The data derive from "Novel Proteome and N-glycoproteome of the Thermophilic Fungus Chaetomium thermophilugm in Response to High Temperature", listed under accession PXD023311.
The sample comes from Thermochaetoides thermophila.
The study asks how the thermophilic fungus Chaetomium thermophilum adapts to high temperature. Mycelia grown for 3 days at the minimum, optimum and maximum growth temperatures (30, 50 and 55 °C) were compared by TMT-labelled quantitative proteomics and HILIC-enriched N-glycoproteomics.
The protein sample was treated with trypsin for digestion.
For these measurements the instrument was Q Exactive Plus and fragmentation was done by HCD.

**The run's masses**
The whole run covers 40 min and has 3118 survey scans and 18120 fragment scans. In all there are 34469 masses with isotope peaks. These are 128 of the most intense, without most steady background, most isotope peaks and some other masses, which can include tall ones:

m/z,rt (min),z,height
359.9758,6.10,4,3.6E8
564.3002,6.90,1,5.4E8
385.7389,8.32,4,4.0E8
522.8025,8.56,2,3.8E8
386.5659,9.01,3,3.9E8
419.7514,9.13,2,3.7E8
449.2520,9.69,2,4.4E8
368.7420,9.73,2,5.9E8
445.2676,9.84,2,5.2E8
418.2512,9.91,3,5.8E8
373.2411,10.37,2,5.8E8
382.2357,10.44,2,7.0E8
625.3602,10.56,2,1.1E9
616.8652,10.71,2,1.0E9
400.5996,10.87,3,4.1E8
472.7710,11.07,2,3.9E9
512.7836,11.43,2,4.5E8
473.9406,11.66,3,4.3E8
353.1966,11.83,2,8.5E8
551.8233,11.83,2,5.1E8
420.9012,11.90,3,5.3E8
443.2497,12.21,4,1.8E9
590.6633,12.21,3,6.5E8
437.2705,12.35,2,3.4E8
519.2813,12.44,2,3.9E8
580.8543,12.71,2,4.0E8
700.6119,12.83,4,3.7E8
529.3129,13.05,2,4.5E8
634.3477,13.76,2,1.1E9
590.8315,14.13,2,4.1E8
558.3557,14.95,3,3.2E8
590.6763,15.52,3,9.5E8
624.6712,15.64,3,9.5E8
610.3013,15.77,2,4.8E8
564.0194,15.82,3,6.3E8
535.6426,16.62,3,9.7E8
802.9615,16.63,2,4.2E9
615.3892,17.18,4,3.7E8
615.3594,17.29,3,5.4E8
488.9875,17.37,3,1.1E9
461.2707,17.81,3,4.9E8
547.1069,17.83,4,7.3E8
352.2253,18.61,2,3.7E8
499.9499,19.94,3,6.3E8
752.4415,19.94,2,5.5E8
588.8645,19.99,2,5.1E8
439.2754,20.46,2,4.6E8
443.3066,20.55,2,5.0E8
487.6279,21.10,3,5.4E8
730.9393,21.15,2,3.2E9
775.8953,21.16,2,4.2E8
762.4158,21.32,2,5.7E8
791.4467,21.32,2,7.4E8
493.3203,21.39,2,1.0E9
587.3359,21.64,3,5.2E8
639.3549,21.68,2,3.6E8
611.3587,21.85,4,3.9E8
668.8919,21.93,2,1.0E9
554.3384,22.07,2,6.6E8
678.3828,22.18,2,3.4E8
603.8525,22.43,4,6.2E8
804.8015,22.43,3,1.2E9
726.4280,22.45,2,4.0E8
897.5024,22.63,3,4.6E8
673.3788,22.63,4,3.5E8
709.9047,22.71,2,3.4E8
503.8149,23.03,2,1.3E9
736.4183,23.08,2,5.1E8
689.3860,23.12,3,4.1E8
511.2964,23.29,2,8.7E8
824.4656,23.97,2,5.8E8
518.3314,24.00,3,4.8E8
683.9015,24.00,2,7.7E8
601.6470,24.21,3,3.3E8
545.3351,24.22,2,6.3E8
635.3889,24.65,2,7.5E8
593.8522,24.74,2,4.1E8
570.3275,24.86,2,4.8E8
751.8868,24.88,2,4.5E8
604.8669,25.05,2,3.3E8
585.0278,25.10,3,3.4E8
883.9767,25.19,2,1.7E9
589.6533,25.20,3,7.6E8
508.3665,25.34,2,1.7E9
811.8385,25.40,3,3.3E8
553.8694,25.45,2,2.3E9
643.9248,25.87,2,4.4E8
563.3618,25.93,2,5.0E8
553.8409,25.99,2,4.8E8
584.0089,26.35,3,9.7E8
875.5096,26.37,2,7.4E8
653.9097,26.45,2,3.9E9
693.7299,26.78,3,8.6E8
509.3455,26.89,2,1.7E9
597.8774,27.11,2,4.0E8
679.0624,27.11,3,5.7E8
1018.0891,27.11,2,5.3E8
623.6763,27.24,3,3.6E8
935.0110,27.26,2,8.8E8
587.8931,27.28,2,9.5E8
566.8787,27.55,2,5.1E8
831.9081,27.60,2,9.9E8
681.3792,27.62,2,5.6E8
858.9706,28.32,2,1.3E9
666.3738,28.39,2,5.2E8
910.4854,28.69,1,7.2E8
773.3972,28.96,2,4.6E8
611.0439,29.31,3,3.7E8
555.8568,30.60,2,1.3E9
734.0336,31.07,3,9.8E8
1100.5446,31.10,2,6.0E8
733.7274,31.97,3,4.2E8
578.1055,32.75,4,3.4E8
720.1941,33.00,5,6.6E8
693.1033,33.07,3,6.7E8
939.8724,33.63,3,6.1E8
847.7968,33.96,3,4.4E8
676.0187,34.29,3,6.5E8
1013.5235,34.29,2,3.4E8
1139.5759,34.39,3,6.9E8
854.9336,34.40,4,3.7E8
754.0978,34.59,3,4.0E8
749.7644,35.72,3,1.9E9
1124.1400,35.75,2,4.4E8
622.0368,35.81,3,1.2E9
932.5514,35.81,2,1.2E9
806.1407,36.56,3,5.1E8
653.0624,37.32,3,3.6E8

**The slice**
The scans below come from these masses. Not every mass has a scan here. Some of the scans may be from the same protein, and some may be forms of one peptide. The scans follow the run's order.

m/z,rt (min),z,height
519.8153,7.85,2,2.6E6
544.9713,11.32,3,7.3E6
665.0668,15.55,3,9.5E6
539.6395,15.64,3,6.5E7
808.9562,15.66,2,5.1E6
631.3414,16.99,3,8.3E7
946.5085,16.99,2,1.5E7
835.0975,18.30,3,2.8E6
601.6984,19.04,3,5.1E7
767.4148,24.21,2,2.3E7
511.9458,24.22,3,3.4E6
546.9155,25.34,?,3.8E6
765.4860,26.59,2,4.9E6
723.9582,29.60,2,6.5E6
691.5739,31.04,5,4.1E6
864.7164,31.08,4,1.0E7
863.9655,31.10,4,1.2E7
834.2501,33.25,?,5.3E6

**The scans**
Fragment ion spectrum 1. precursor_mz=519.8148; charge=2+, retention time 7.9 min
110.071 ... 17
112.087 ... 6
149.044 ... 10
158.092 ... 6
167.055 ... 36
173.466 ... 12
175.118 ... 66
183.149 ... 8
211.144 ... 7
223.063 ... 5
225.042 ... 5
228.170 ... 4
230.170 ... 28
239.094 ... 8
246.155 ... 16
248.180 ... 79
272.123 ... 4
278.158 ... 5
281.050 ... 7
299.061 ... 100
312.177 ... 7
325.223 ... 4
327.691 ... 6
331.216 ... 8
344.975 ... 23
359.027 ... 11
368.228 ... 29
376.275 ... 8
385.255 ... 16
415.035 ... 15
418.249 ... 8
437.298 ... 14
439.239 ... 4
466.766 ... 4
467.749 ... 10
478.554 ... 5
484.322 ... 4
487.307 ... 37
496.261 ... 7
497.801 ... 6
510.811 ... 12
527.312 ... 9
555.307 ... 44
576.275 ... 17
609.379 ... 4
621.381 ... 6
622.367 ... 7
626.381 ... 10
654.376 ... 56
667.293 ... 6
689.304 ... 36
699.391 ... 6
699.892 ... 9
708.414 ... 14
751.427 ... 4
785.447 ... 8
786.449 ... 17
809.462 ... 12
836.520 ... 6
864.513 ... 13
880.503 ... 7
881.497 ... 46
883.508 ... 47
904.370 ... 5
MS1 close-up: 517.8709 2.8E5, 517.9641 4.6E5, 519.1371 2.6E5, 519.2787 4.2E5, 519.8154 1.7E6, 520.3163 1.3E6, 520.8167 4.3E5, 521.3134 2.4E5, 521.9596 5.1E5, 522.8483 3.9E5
Fragment matches:
ion	m/z
immonium H	110.071
immonium R-NH3	112.087
y1-NH3	158.092
y1	175.118
whole tag	230.170
b4(2+)	327.691
b1	331.216
y3-NH3	368.228
y3	385.255
b2	418.249
y4	484.322
precursor-H2O(2+)	510.811
a3	527.312
b3	555.307
y5	621.381
a4	626.381
b4	654.376
y6	708.414
b5	751.427
a6	836.520
b6	864.513
Best match: [TMT6plex]-TSHVPLR (very high, 99%)

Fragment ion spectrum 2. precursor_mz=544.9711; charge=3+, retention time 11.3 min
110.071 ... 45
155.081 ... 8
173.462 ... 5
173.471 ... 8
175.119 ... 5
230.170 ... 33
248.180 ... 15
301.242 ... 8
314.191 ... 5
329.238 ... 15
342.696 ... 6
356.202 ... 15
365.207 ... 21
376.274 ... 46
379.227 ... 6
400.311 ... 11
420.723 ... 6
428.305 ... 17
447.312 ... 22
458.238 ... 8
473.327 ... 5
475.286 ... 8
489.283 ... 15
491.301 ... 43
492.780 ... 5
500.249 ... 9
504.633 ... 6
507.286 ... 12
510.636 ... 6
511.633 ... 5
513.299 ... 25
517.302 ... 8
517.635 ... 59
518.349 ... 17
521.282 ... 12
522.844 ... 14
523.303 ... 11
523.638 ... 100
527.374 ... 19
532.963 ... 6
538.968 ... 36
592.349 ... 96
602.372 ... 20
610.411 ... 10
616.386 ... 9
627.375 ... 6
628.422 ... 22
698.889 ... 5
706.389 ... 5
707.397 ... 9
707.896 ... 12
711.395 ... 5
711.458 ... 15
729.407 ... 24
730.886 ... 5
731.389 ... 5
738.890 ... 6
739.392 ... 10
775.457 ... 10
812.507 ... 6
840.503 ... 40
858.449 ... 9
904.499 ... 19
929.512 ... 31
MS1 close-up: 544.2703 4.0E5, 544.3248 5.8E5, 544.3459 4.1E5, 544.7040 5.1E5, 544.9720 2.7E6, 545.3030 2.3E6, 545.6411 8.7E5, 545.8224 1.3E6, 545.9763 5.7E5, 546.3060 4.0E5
Fragment matches:
ion	m/z
immonium H	110.071
whole tag	230.170
a1	301.242
b1	329.238
y4-H2O(2+)	356.202
y4(2+)	365.207
y1	376.274
a2	400.311
y5-H2O(2+)	420.723
b2	428.305
y2	491.301
b7(2+)	521.282
precursor-CH4SO(3+)	523.638
b3	527.374
precursor-H2O(3+)	538.968
y3	592.349
b4-H2O	610.411
b4	628.422
y4-H2O	711.395
b5-CH4SO	711.458
y4	729.407
b5	775.457
b6-CH4SO	840.503
y5	858.449
b6	904.499
Best match: [TMT6plex]-VVVTM[Oxidation]EHTDK[TMT6plex] (very high, 99%)

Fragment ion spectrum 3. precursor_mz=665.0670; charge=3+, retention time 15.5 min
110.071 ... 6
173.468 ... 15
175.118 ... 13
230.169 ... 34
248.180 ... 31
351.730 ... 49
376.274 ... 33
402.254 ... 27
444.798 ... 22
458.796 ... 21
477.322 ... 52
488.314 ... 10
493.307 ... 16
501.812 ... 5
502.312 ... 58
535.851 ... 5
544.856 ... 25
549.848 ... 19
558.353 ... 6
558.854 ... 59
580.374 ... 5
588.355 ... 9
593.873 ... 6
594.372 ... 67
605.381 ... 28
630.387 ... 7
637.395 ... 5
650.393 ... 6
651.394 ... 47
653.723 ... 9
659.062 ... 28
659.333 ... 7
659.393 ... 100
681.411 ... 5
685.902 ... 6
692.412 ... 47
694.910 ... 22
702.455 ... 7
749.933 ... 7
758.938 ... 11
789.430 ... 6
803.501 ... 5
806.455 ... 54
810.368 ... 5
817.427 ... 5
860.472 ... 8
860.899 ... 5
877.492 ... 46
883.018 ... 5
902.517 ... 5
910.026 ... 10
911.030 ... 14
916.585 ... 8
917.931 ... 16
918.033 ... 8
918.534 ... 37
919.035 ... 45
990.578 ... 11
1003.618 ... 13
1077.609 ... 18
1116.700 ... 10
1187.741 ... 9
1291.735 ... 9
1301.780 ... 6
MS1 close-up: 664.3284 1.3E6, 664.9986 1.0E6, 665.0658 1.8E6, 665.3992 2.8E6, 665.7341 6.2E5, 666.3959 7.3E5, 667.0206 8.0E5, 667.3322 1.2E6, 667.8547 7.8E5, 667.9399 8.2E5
Fragment matches:
ion	m/z
whole tag	230.169
b2(2+)	351.730
y1	376.274
b3(2+)	402.254
b4(2+)	458.796
y2	477.322
b5-H2O(2+)	493.307
b5(2+)	502.312
b6-H2O(2+)	549.848
b6(2+)	558.854
y3-NH3	588.355
b7(2+)	594.372
y3	605.381
b8(2+)	651.394
precursor-H2O(3+)	659.062
precursor-NH3(3+)	659.393
b9-H2O(2+)	685.902
y4	692.412
b9(2+)	694.910
b2	702.455
b10-H2O(2+)	749.933
b10(2+)	758.938
y5-NH3	789.430
b3	803.501
y5	806.455
y6-NH3	860.472
y6	877.492
b4	916.585
y7	990.578
b5	1003.618
y8	1077.609
b6	1116.700
b7	1187.741
y10	1291.735
b8	1301.780
Best match: [TMT6plex]-K[TMT6plex]DTISLANSQTK[TMT6plex] (very high, 99%)

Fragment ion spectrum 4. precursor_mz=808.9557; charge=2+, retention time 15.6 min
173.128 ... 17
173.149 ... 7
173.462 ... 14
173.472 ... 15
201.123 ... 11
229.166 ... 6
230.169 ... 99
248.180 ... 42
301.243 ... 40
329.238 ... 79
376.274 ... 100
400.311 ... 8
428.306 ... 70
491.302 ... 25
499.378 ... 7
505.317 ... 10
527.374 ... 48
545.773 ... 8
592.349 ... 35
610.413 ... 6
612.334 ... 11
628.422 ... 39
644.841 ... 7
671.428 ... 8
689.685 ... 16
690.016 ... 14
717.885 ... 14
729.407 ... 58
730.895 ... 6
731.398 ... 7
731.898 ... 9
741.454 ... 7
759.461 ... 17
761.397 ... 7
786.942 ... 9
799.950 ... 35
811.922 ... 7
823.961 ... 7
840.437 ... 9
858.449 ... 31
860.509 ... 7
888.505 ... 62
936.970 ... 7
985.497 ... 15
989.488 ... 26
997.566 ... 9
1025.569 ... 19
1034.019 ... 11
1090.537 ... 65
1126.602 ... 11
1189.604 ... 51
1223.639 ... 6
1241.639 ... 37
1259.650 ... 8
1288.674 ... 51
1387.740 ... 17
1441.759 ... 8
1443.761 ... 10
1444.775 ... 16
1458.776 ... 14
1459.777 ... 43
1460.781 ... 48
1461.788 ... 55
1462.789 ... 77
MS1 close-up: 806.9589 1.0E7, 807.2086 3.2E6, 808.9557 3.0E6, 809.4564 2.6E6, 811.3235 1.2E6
Against scan 2, the neutral mass is about 15.99 Da lighter. The peaks in common include that scan's b2, b3, b4, y1, y2, y3, y4 and y5. Moved by the same mass: scan 2's b5 to 759.461, b6 to 888.505.
Fragment matches:
ion	m/z
internal VT-CO	173.128
internal VT	201.123
whole tag	230.169
a1	301.243
b1	329.238
y1	376.274
a2	400.311
b2	428.306
y2	491.302
a3	499.378
b3	527.374
y7(2+)	545.773
y3	592.349
b4-H2O	610.413
b4	628.422
y9(2+)	644.841
y4	729.407
b5-H2O	741.454
b5	759.461
precursor-H2O(2+)	799.950
y5-H2O	840.437
y5	858.449
a6	860.509
b6	888.505
y6	989.488
a7	997.566
b7	1025.569
y7	1090.537
b8	1126.602
y8	1189.604
b9	1241.639
y9	1288.674
Best match: [TMT6plex]-VVVTMEHTDK[TMT6plex] (very high, 99%)

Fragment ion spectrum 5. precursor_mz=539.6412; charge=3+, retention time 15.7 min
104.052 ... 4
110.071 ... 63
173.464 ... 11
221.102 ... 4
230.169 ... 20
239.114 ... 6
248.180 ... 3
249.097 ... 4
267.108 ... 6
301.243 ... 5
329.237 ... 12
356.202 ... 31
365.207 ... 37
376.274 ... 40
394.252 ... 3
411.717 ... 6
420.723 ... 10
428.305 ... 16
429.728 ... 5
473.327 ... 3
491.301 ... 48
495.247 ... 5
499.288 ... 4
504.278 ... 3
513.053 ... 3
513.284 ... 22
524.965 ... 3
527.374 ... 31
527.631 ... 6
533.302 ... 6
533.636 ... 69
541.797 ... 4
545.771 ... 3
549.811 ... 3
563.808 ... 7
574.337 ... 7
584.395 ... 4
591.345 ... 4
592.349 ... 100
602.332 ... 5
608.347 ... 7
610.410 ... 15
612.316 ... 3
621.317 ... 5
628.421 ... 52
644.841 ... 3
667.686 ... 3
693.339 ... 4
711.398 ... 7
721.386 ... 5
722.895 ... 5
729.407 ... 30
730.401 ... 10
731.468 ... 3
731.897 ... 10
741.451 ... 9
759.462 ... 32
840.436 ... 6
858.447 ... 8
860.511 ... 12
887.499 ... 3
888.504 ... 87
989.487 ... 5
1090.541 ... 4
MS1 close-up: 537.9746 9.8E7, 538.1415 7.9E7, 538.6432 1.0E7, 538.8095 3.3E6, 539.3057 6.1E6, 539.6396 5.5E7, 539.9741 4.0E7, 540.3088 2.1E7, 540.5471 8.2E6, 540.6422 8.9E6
The same neutral mass as scan 4, in a different charge state and at about the same time. Recurring here: scan 4's y2, y3, y4, y5, y6, y7, y7(2+) and y9(2+).
Fragment matches:
ion	m/z
immonium M	104.052
immonium H	110.071
internal HT-H2O	221.102
whole tag	230.169
internal HT	239.114
internal EH-H2O	249.097
internal EH	267.108
a1	301.243
b1	329.237
y4-H2O(2+)	356.202
y4(2+)	365.207
y1	376.274
y5-H2O(2+)	420.723
b2	428.305
y5(2+)	429.728
y2	491.301
y6(2+)	495.247
b7-H2O(2+)	504.278
b7(2+)	513.284
b3	527.374
precursor-H2O(3+)	533.636
y7(2+)	545.771
b8(2+)	563.808
y3-H2O	574.337
y3	592.349
b4-H2O	610.410
b9-H2O(2+)	612.316
b9(2+)	621.317
b4	628.421
y9(2+)	644.841
y4-H2O	711.398
y4	729.407
a5	731.468
b5-H2O	741.451
b5	759.462
y5-H2O	840.436
y5	858.447
a6	860.511
b6	888.504
y6	989.487
y7	1090.541
Best match: [TMT6plex]-VVVTMEHTDK[TMT6plex] (very high, 99%)

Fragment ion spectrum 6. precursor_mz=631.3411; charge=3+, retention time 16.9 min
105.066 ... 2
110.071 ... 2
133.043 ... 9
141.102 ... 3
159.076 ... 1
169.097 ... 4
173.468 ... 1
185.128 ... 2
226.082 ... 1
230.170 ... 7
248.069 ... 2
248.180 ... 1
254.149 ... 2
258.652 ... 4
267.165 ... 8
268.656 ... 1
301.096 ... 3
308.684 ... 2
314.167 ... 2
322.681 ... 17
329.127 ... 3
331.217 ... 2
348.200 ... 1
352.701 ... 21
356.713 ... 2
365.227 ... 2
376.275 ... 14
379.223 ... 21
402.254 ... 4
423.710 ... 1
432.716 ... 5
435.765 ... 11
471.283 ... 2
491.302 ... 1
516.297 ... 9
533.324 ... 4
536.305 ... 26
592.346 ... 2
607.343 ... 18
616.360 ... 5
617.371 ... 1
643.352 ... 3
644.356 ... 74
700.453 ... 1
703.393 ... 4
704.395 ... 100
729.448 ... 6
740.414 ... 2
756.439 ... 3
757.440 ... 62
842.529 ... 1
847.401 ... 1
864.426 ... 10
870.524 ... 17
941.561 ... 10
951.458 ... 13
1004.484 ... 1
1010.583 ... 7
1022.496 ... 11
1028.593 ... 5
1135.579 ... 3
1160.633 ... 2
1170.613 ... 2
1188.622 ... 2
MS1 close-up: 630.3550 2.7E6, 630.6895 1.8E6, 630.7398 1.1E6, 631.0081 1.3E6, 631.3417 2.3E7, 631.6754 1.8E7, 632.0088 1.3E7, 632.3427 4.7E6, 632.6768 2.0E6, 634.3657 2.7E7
Fragment matches:
ion	m/z
immonium C(cam)	133.043
internal PA-CO	141.102
internal AS	159.076
internal PA	169.097
internal IA	185.128
whole tag	230.170
internal SC[Carbamidomethyl]	248.069
y2(2+)	268.656
internal C[Carbamidomethyl]PA	329.127
b1	331.217
y4(2+)	352.701
y1	376.275
b2	402.254
y5(2+)	432.716
b3	516.297
y2	536.305
y3	607.343
a4	616.360
b4	644.356
y4	704.395
a5	729.448
b5-NH3	740.414
b5	757.440
a6	842.529
y5-NH3	847.401
y5	864.426
b6	870.524
b7	941.561
y6	951.458
y7-H2O	1004.484
b8-H2O	1010.583
y7	1022.496
b8	1028.593
y8	1135.579
a9	1160.633
b9-H2O	1170.613
b9	1188.622
Best match: [TMT6plex]-TANQIIASC[Carbamidomethyl]PAC[Carbamidomethyl]K[TMT6plex] (very high, 99%)

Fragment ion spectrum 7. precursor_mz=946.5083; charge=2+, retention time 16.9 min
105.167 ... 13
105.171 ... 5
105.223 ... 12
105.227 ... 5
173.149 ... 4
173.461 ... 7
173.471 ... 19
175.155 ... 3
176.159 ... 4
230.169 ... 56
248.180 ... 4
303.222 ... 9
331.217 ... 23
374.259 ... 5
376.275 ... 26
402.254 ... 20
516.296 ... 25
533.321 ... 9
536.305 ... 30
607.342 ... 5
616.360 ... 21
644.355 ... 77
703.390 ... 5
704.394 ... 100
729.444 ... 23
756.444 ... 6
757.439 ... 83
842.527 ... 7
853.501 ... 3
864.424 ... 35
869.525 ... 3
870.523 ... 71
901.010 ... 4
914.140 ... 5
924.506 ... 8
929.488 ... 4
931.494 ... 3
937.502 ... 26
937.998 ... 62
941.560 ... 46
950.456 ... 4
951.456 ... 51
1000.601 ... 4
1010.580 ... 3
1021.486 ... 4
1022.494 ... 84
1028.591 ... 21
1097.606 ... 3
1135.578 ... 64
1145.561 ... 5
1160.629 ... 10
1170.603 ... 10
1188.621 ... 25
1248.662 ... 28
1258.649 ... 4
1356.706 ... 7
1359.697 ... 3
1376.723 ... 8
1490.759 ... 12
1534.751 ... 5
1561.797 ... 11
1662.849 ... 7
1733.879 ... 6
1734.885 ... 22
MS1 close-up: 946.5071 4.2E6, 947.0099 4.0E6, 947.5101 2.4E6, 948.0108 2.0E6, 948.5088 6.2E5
The same neutral mass as scan 6, in a different charge state and at about the same time. Shared peaks include scan 6's y1, y2, y3, y4, y5, y6, y7 and y8.
Fragment matches:
ion	m/z
whole tag	230.169
a1	303.222
b1	331.217
a2	374.259
y1	376.275
b2	402.254
b3	516.296
y2	536.305
y3	607.342
a4	616.360
b4	644.355
y4	704.394
a5	729.444
b5	757.439
a6	842.527
b6-NH3	853.501
y5	864.424
b6	870.523
precursor-H2O(2+)	937.502
precursor-NH3(2+)	937.998
b7	941.560
y6	951.456
a8	1000.601
b8-H2O	1010.580
y7	1022.494
b8	1028.591
y8	1135.578
a9	1160.629
b9-H2O	1170.603
b9	1188.621
y9	1248.662
b11	1356.706
y10-NH3	1359.697
y10	1376.723
y11	1490.759
y12	1561.797
Best match: [TMT6plex]-TANQIIASC[Carbamidomethyl]PAC[Carbamidomethyl]K[TMT6plex] (very high, 99%)

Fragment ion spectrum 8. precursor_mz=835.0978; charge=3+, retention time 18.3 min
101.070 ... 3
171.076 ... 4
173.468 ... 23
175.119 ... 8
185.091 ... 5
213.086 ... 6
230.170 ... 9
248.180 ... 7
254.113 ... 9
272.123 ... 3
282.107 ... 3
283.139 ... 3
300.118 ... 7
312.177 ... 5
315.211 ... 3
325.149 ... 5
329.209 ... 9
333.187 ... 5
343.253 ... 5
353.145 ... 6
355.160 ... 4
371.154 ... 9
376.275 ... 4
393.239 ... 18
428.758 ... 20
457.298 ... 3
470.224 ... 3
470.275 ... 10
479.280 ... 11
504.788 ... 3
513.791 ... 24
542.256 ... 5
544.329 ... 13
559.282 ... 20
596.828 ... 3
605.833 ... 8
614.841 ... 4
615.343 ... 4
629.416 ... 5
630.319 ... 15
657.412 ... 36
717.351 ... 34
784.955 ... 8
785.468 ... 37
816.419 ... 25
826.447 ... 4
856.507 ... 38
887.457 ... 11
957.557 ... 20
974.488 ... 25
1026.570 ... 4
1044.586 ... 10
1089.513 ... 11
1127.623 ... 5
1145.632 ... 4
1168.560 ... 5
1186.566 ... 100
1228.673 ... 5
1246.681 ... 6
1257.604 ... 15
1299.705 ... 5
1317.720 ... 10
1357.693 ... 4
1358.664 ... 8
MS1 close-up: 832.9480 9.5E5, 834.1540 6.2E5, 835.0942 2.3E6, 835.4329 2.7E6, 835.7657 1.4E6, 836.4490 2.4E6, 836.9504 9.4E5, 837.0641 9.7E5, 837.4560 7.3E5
Fragment matches:
ion	m/z
immonium Q	101.070
y1	175.119
internal PD-CO	185.091
internal PD	213.086
whole tag	230.170
internal PDS-H2O	282.107
internal PDS	300.118
y3	333.187
b1	343.253
internal APDS	371.154
b2	457.298
internal PDSAV	470.224
y5-NH3	542.256
b3	544.329
y5	559.282
a4	629.416
y6	630.319
b4	657.412
y7	717.351
b5	785.468
y8	816.419
b6	856.507
y9	887.457
b7	957.557
y10	974.488
b8-H2O	1026.570
b8	1044.586
y11	1089.513
b9-H2O	1127.623
b9	1145.632
y12-H2O	1168.560
y12	1186.566
b10-H2O	1228.673
b10	1246.681
y13	1257.604
b11-H2O	1299.705
b11	1317.720
Best match: [TMT6plex]-LNSIQATSTTAPDSAVSAPESAR (very high, 99%)

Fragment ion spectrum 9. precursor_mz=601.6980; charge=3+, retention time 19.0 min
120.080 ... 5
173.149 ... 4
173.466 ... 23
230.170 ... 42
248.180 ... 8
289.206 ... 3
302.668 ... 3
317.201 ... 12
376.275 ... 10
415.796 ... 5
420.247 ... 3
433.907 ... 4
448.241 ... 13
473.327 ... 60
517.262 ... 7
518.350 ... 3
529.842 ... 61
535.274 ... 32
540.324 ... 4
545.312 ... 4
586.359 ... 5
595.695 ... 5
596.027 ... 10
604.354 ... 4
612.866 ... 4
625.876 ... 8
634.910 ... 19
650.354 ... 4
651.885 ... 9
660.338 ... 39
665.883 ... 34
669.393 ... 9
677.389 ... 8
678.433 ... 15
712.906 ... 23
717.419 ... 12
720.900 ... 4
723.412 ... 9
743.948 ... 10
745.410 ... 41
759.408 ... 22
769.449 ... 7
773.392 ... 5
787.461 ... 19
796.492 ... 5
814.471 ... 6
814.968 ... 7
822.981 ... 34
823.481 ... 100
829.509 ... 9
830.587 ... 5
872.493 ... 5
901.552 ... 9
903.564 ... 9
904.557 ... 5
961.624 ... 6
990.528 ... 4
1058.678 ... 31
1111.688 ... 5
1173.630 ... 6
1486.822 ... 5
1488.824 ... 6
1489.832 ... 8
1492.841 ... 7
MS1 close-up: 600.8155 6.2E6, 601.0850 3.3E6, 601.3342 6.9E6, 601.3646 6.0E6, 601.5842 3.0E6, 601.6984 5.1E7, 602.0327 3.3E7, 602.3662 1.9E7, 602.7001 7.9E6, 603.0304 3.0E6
Fragment matches:
ion	m/z
whole tag	230.170
a1	289.206
b1	317.201
y1	376.275
y3(2+)	415.796
a2	420.247
b2	448.241
y2	473.327
b3-H2O	517.262
y5(2+)	529.842
b3	535.274
internal PMK[TMT6plex]	586.359
precursor-H2O(3+)	595.695
precursor-NH3(3+)	596.027
y7(2+)	634.910
b8(2+)	665.883
y8(2+)	678.433
a5	717.419
y9(2+)	743.948
b5	745.410
internal PLPMK[TMT6plex]	796.492
y3	830.587
y4	961.624
y5	1058.678
Best match: [TMT6plex]-SMSPLPMK[TMT6plex]PK[TMT6plex] (very high, 99%)

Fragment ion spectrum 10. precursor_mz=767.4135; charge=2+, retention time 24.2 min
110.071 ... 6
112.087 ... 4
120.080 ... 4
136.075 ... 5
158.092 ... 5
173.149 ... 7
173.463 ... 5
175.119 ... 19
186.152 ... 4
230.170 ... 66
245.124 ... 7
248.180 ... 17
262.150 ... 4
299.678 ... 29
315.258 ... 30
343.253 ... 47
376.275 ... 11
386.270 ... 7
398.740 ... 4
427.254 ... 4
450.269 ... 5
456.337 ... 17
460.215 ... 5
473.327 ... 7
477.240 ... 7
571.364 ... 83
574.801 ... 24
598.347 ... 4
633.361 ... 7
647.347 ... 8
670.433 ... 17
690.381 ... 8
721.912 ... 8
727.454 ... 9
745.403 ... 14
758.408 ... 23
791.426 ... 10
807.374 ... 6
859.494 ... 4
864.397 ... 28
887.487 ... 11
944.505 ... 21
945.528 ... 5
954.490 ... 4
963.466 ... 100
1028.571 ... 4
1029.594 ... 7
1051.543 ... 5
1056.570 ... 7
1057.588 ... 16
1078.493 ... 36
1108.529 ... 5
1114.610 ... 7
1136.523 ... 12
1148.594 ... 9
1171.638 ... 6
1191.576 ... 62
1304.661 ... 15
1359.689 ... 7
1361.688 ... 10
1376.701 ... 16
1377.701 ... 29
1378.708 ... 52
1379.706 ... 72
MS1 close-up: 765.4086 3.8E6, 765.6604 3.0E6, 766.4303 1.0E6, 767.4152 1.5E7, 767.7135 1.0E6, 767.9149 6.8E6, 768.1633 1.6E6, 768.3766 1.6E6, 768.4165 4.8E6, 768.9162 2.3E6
Fragment matches:
ion	m/z
immonium R-NH3	112.087
y1-NH3	158.092
y1	175.119
whole tag	230.170
y2-NH3	245.124
y2	262.150
a1	315.258
b1	343.253
b2	456.337
y5-NH3	460.215
y5	477.240
b3	571.364
y7	647.347
b4	670.433
b5	727.454
precursor-H2O(2+)	758.408
y8	807.374
a6	859.494
y9	864.397
b6	887.487
b7	944.505
y10	963.466
a8	1029.594
b8	1057.588
y11	1078.493
b9	1114.610
b10	1171.638
y12	1191.576
Best match: [TMT6plex]-ILDVGC[Carbamidomethyl]GLGGTSR (very high, 99%)

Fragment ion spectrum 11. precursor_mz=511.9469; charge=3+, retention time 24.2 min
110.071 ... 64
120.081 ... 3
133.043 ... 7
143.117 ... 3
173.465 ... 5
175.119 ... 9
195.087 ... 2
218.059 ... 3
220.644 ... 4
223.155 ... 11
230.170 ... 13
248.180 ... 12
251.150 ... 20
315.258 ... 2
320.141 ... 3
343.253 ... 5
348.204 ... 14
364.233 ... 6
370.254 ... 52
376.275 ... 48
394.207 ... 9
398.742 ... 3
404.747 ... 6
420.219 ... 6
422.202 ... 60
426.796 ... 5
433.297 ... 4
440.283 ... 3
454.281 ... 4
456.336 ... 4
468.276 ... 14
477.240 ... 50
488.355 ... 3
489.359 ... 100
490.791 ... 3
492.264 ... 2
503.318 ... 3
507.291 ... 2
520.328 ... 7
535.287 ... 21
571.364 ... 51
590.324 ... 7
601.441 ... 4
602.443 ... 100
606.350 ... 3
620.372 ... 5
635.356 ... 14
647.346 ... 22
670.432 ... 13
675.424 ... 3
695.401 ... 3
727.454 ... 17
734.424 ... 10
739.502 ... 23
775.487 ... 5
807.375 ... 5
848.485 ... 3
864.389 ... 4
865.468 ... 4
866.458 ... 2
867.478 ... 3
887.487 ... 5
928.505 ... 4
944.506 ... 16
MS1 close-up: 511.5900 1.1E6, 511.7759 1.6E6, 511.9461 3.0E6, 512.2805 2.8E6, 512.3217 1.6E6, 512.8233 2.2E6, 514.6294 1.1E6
The same neutral mass as scan 10, at another charge and at about the same time. Shared peaks include that scan's b5, b6, b7, y1, y5, y7, y8 and y9.
Fragment matches:
ion	m/z
immonium C(cam)	133.043
y1	175.119
whole tag	230.170
a1	315.258
b1	343.253
y4	420.219
b2	456.336
y5	477.240
b3	571.364
y6	590.324
y7	647.346
b4	670.432
b5	727.454
y8	807.375
y9	864.389
b6	887.487
b7	944.506
Best match: [TMT6plex]-ILDVGC[Carbamidomethyl]GLGGTSR (very high, 99%)

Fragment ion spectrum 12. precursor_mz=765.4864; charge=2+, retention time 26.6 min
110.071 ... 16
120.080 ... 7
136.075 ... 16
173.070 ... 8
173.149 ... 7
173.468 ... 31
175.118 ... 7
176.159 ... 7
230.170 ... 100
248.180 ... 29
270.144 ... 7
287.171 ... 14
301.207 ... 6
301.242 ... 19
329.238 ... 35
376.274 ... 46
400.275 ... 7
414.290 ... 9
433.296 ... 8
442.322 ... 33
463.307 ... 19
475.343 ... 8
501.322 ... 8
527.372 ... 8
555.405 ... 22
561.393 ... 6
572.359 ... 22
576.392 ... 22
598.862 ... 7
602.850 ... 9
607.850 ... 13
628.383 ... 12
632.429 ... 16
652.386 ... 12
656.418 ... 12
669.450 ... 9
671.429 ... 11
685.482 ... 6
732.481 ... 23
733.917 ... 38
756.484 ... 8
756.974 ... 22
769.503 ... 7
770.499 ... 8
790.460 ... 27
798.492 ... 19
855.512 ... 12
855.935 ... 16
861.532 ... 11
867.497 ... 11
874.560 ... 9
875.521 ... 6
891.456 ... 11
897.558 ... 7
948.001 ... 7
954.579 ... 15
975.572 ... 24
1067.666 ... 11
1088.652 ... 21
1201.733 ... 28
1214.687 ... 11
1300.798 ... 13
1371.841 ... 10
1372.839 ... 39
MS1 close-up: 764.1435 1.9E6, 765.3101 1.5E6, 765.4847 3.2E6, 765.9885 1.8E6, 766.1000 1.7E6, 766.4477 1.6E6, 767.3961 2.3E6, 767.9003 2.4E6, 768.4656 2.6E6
Fragment matches:
ion	m/z
whole tag	230.170
a1	301.242
b1	329.238
y1	376.274
b2	442.322
y2	463.307
b3	555.405
y3	576.392
b4	669.450
y5	732.481
precursor-H2O(2+)	756.484
precursor-NH3(2+)	756.974
a5	770.499
b5	798.492
b6	855.512
y6	861.532
b7	954.579
y7	975.572
b8	1067.666
y8	1088.652
y9	1201.733
Best match: [TMT6plex]-VLLNEGVLSK[TMT6plex] (very high, 99%)

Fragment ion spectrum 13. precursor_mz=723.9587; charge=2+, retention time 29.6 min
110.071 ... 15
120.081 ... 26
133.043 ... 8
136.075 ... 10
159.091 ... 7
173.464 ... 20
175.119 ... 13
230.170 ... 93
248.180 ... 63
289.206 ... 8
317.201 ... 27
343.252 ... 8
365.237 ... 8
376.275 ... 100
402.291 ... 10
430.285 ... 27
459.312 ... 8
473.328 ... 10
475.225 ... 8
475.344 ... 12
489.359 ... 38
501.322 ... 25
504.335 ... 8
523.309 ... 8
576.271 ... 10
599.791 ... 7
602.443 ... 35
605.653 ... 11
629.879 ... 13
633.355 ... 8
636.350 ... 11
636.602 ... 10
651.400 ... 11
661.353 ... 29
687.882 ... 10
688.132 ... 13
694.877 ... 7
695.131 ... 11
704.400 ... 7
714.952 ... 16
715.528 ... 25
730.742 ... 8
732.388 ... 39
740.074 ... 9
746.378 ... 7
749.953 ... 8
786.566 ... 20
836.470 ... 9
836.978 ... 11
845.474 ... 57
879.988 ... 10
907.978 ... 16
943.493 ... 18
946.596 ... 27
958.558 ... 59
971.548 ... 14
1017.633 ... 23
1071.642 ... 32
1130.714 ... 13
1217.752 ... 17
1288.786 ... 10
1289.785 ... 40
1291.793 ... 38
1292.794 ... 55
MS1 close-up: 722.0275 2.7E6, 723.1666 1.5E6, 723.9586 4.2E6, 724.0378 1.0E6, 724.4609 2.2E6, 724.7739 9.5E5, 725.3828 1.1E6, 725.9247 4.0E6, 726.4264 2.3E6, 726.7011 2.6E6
Fragment matches:
ion	m/z
immonium C(cam)	133.043
whole tag	230.170
a1	289.206
b1	317.201
y1	376.275
a2	402.291
b2	430.285
a3	473.328
y2	489.359
b3	501.322
y3	602.443
a4	633.355
b4	661.353
a5	704.400
precursor-H2O(2+)	714.952
y4	715.528
b5	732.388
y5	786.566
b6	845.474
y6	946.596
b7	958.558
y7	1017.633
b8	1071.642
y8	1130.714
Best match: [TMT6plex]-SLAC[Carbamidomethyl]ALLIK[TMT6plex] (very high, 99%)

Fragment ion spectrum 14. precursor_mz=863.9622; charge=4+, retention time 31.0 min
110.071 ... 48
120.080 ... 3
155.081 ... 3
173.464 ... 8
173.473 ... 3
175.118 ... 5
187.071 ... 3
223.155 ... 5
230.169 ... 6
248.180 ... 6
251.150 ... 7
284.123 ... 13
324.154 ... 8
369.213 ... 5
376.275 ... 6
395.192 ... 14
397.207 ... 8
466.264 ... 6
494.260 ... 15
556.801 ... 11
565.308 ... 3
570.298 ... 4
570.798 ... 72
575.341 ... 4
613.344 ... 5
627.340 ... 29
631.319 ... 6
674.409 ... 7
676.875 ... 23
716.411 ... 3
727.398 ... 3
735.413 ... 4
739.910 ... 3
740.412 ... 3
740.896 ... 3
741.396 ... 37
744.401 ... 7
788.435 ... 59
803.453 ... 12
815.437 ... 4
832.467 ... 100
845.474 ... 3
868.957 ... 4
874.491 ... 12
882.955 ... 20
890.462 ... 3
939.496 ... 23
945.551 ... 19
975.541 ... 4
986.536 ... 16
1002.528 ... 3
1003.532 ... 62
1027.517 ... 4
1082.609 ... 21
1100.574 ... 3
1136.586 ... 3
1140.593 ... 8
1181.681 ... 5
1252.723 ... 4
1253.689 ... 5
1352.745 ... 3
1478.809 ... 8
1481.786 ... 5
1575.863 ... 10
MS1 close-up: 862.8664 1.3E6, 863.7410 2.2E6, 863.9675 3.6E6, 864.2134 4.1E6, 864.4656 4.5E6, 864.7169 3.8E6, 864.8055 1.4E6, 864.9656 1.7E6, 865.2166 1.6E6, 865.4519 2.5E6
Fragment matches:
ion	m/z
immonium H	110.071
internal PG	155.081
y1	175.118
internal GE	187.071
internal HI-CO	223.155
whole tag	230.169
internal HI	251.150
internal EPG	284.123
internal PPE	324.154
internal PPEA	395.192
internal PGEI	397.207
internal PGEIP	494.260
y4	565.308
b8(2+)	570.798
b3	575.341
b9(2+)	627.340
internal PPEAVH	631.319
b4	674.409
b10(2+)	676.875
y6	735.413
y13(2+)	739.910
y13(2+) 13C	740.412
b11(2+)	741.396
y14(2+)	788.435
b5	803.453
y7-NH3	815.437
y7	832.467
b6	874.491
b14(2+)	882.955
b15(2+)	939.496
y8	945.551
a7	975.541
y18(2+)	986.536
b7	1003.532
y9	1082.609
b19(2+)	1136.586
b8	1140.593
y10	1181.681
y11	1252.723
b10	1352.745
y13	1478.809
b11	1481.786
y14	1575.863
Best match: [TMT6plex]-MTIVEAEHIVEPGEIPPEAVHLPGIYVQR (very high, 99%)

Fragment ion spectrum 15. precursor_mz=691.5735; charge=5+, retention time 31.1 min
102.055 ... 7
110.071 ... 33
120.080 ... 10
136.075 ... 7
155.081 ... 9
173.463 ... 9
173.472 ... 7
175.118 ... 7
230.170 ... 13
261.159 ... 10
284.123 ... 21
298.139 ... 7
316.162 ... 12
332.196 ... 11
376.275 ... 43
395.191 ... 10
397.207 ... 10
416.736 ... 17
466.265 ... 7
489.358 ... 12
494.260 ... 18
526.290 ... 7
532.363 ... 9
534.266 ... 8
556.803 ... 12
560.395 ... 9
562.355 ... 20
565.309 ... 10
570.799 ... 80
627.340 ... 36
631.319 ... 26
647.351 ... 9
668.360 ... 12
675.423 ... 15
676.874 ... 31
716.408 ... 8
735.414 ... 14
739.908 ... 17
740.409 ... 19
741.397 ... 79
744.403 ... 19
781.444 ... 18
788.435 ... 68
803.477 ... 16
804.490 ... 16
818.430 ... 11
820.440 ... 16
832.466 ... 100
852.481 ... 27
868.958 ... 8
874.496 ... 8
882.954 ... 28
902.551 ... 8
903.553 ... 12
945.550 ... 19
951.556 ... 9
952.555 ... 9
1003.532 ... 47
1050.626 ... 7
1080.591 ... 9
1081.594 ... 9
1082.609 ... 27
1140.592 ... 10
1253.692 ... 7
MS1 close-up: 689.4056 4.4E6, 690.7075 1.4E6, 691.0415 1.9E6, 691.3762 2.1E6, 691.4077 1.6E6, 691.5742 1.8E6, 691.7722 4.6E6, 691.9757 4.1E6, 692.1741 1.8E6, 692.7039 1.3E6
Fragment matches:
ion	m/z
immonium E	102.055
immonium H	110.071
immonium Y	136.075
internal PG	155.081
y1	175.118
whole tag	230.170
internal EPG	284.123
internal PEA	298.139
internal PPEA	395.191
internal PGEI	397.207
y7(2+)	416.736
internal PGEIP	494.260
internal PEAVH	534.266
y4	565.309
b8(2+)	570.799
b9(2+)	627.340
internal PPEAVH	631.319
internal PEAVHL	647.351
b10(2+)	676.874
y6	735.414
y13(2+)	739.908
y13(2+) 13C	740.409
b11(2+)	741.397
y14(2+)	788.435
b13(2+)	818.430
y7	832.466
b6	874.496
b14(2+)	882.954
y8	945.550
b7	1003.532
y9	1082.609
b8	1140.592
Best match: [TMT6plex]-MTIVEAEHIVEPGEIPPEAVHLPGIYVQR selected as M+1 (very high, 99%)

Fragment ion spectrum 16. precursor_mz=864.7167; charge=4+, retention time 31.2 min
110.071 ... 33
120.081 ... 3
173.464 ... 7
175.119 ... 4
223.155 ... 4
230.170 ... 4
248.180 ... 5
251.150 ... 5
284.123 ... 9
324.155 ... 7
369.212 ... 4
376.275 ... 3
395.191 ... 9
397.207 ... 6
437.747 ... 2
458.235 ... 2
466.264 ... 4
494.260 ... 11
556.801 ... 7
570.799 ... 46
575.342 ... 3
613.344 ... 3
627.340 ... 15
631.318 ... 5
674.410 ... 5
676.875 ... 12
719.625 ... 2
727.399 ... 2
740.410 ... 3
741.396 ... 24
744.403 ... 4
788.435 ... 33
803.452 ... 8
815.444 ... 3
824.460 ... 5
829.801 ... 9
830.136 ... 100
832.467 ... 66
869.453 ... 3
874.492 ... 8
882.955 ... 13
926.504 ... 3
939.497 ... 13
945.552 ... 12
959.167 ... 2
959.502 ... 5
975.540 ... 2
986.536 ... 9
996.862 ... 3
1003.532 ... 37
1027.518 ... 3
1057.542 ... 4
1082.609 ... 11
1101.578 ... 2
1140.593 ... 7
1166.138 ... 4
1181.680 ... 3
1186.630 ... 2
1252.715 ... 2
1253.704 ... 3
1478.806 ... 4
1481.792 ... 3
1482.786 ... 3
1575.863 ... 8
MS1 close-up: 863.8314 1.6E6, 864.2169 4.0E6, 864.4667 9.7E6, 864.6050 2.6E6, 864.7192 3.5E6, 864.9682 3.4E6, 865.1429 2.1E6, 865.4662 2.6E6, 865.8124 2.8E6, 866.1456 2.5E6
Fragment matches:
ion	m/z
immonium H	110.071
y1	175.119
internal HI-CO	223.155
whole tag	230.170
internal HI	251.150
internal EPG	284.123
internal PPE	324.155
internal PPEA	395.191
internal PGEI	397.207
internal PGEIP	494.260
b8(2+)	570.799
b3	575.342
b9(2+)	627.340
internal PPEAVH	631.318
b4	674.410
b10(2+)	676.875
b11(2+)	741.396
y14(2+)	788.435
b5	803.452
y7-NH3	815.444
y7	832.467
b6	874.492
b14(2+)	882.955
b15(2+)	939.497
y8	945.552
a7	975.540
y18(2+)	986.536
b7	1003.532
y9	1082.609
b8	1140.593
y10	1181.680
y11	1252.715
y13	1478.806
b11	1481.792
b11 13C	1482.786
y14	1575.863
Best match: [TMT6plex]-MTIVEAEHIVEPGEIPPEAVHLPGIYVQR selected as M+3 (very high, 99%)

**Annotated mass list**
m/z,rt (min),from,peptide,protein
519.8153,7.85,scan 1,[TMT6plex]-TSHVPLR,Hedgehog receptor-like protein (G0SAS3)
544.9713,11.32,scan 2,[TMT6plex]-VVVTM[Oxidation]EHTDK[TMT6plex],Succinyl-CoA:3-ketoacid-coenzyme A transferase (G0S2K1)
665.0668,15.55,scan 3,[TMT6plex]-K[TMT6plex]DTISLANSQTK[TMT6plex],Phosphodiesterase (G0S6J4)
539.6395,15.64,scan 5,[TMT6plex]-VVVTMEHTDK[TMT6plex],Succinyl-CoA:3-ketoacid-coenzyme A transferase (G0S2K1)
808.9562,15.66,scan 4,[TMT6plex]-VVVTMEHTDK[TMT6plex],Succinyl-CoA:3-ketoacid-coenzyme A transferase (G0S2K1)
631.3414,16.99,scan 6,[TMT6plex]-TANQIIASC[Carbamidomethyl]PAC[Carbamidomethyl]K[TMT6plex],Hedgehog receptor-like protein (G0SAS3)
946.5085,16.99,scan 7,[TMT6plex]-TANQIIASC[Carbamidomethyl]PAC[Carbamidomethyl]K[TMT6plex],Hedgehog receptor-like protein (G0SAS3)
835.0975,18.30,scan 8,[TMT6plex]-LNSIQATSTTAPDSAVSAPESAR,Phosphodiesterase (G0S6J4)
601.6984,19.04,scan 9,[TMT6plex]-SMSPLPMK[TMT6plex]PK[TMT6plex],Hedgehog receptor-like protein (G0SAS3)
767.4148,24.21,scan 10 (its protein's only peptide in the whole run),[TMT6plex]-ILDVGC[Carbamidomethyl]GLGGTSR,Methyltransferase type 11 domain-containing protein (G0SE37) (rests on one peptide)
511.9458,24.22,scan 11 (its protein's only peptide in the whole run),[TMT6plex]-ILDVGC[Carbamidomethyl]GLGGTSR,Methyltransferase type 11 domain-containing protein (G0SE37) (rests on one peptide)
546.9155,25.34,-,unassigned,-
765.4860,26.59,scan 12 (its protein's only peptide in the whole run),[TMT6plex]-VLLNEGVLSK[TMT6plex],Uncharacterized protein (G0SG35) (rests on one peptide)
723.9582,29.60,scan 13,[TMT6plex]-SLAC[Carbamidomethyl]ALLIK[TMT6plex],Phosphodiesterase (G0S6J4)
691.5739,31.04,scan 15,[TMT6plex]-MTIVEAEHIVEPGEIPPEAVHLPGIYVQR selected as M+1,Succinyl-CoA:3-ketoacid-coenzyme A transferase (G0S2K1)
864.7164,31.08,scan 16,[TMT6plex]-MTIVEAEHIVEPGEIPPEAVHLPGIYVQR selected as M+3,Succinyl-CoA:3-ketoacid-coenzyme A transferase (G0S2K1)
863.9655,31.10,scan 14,[TMT6plex]-MTIVEAEHIVEPGEIPPEAVHLPGIYVQR,Succinyl-CoA:3-ketoacid-coenzyme A transferase (G0S2K1)
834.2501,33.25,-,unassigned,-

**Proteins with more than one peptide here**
- Scans 1, 6, 7 and 9: 3 peptides of Hedgehog receptor-like protein (CTHT_0043300, G0SAS3, Chaetomium thermophilum). These scans cover residues 107-119, 226-235 and 1036-1042 of its 1313 residues.
- Scans 2, 4, 5, 14, 15 and 16: 2 peptides of Succinyl-CoA:3-ketoacid-coenzyme A transferase (CTHT_0017510, G0S2K1, Chaetomium thermophilum). These scans cover residues 240-268 and 444-453 of its 523 residues.
- Scans 3, 8 and 13: 3 peptides of Phosphodiesterase (CTHT_0026430, G0S6J4, Chaetomium thermophilum). These scans cover residues 518-526, 573-584 and 789-811 of its 899 residues.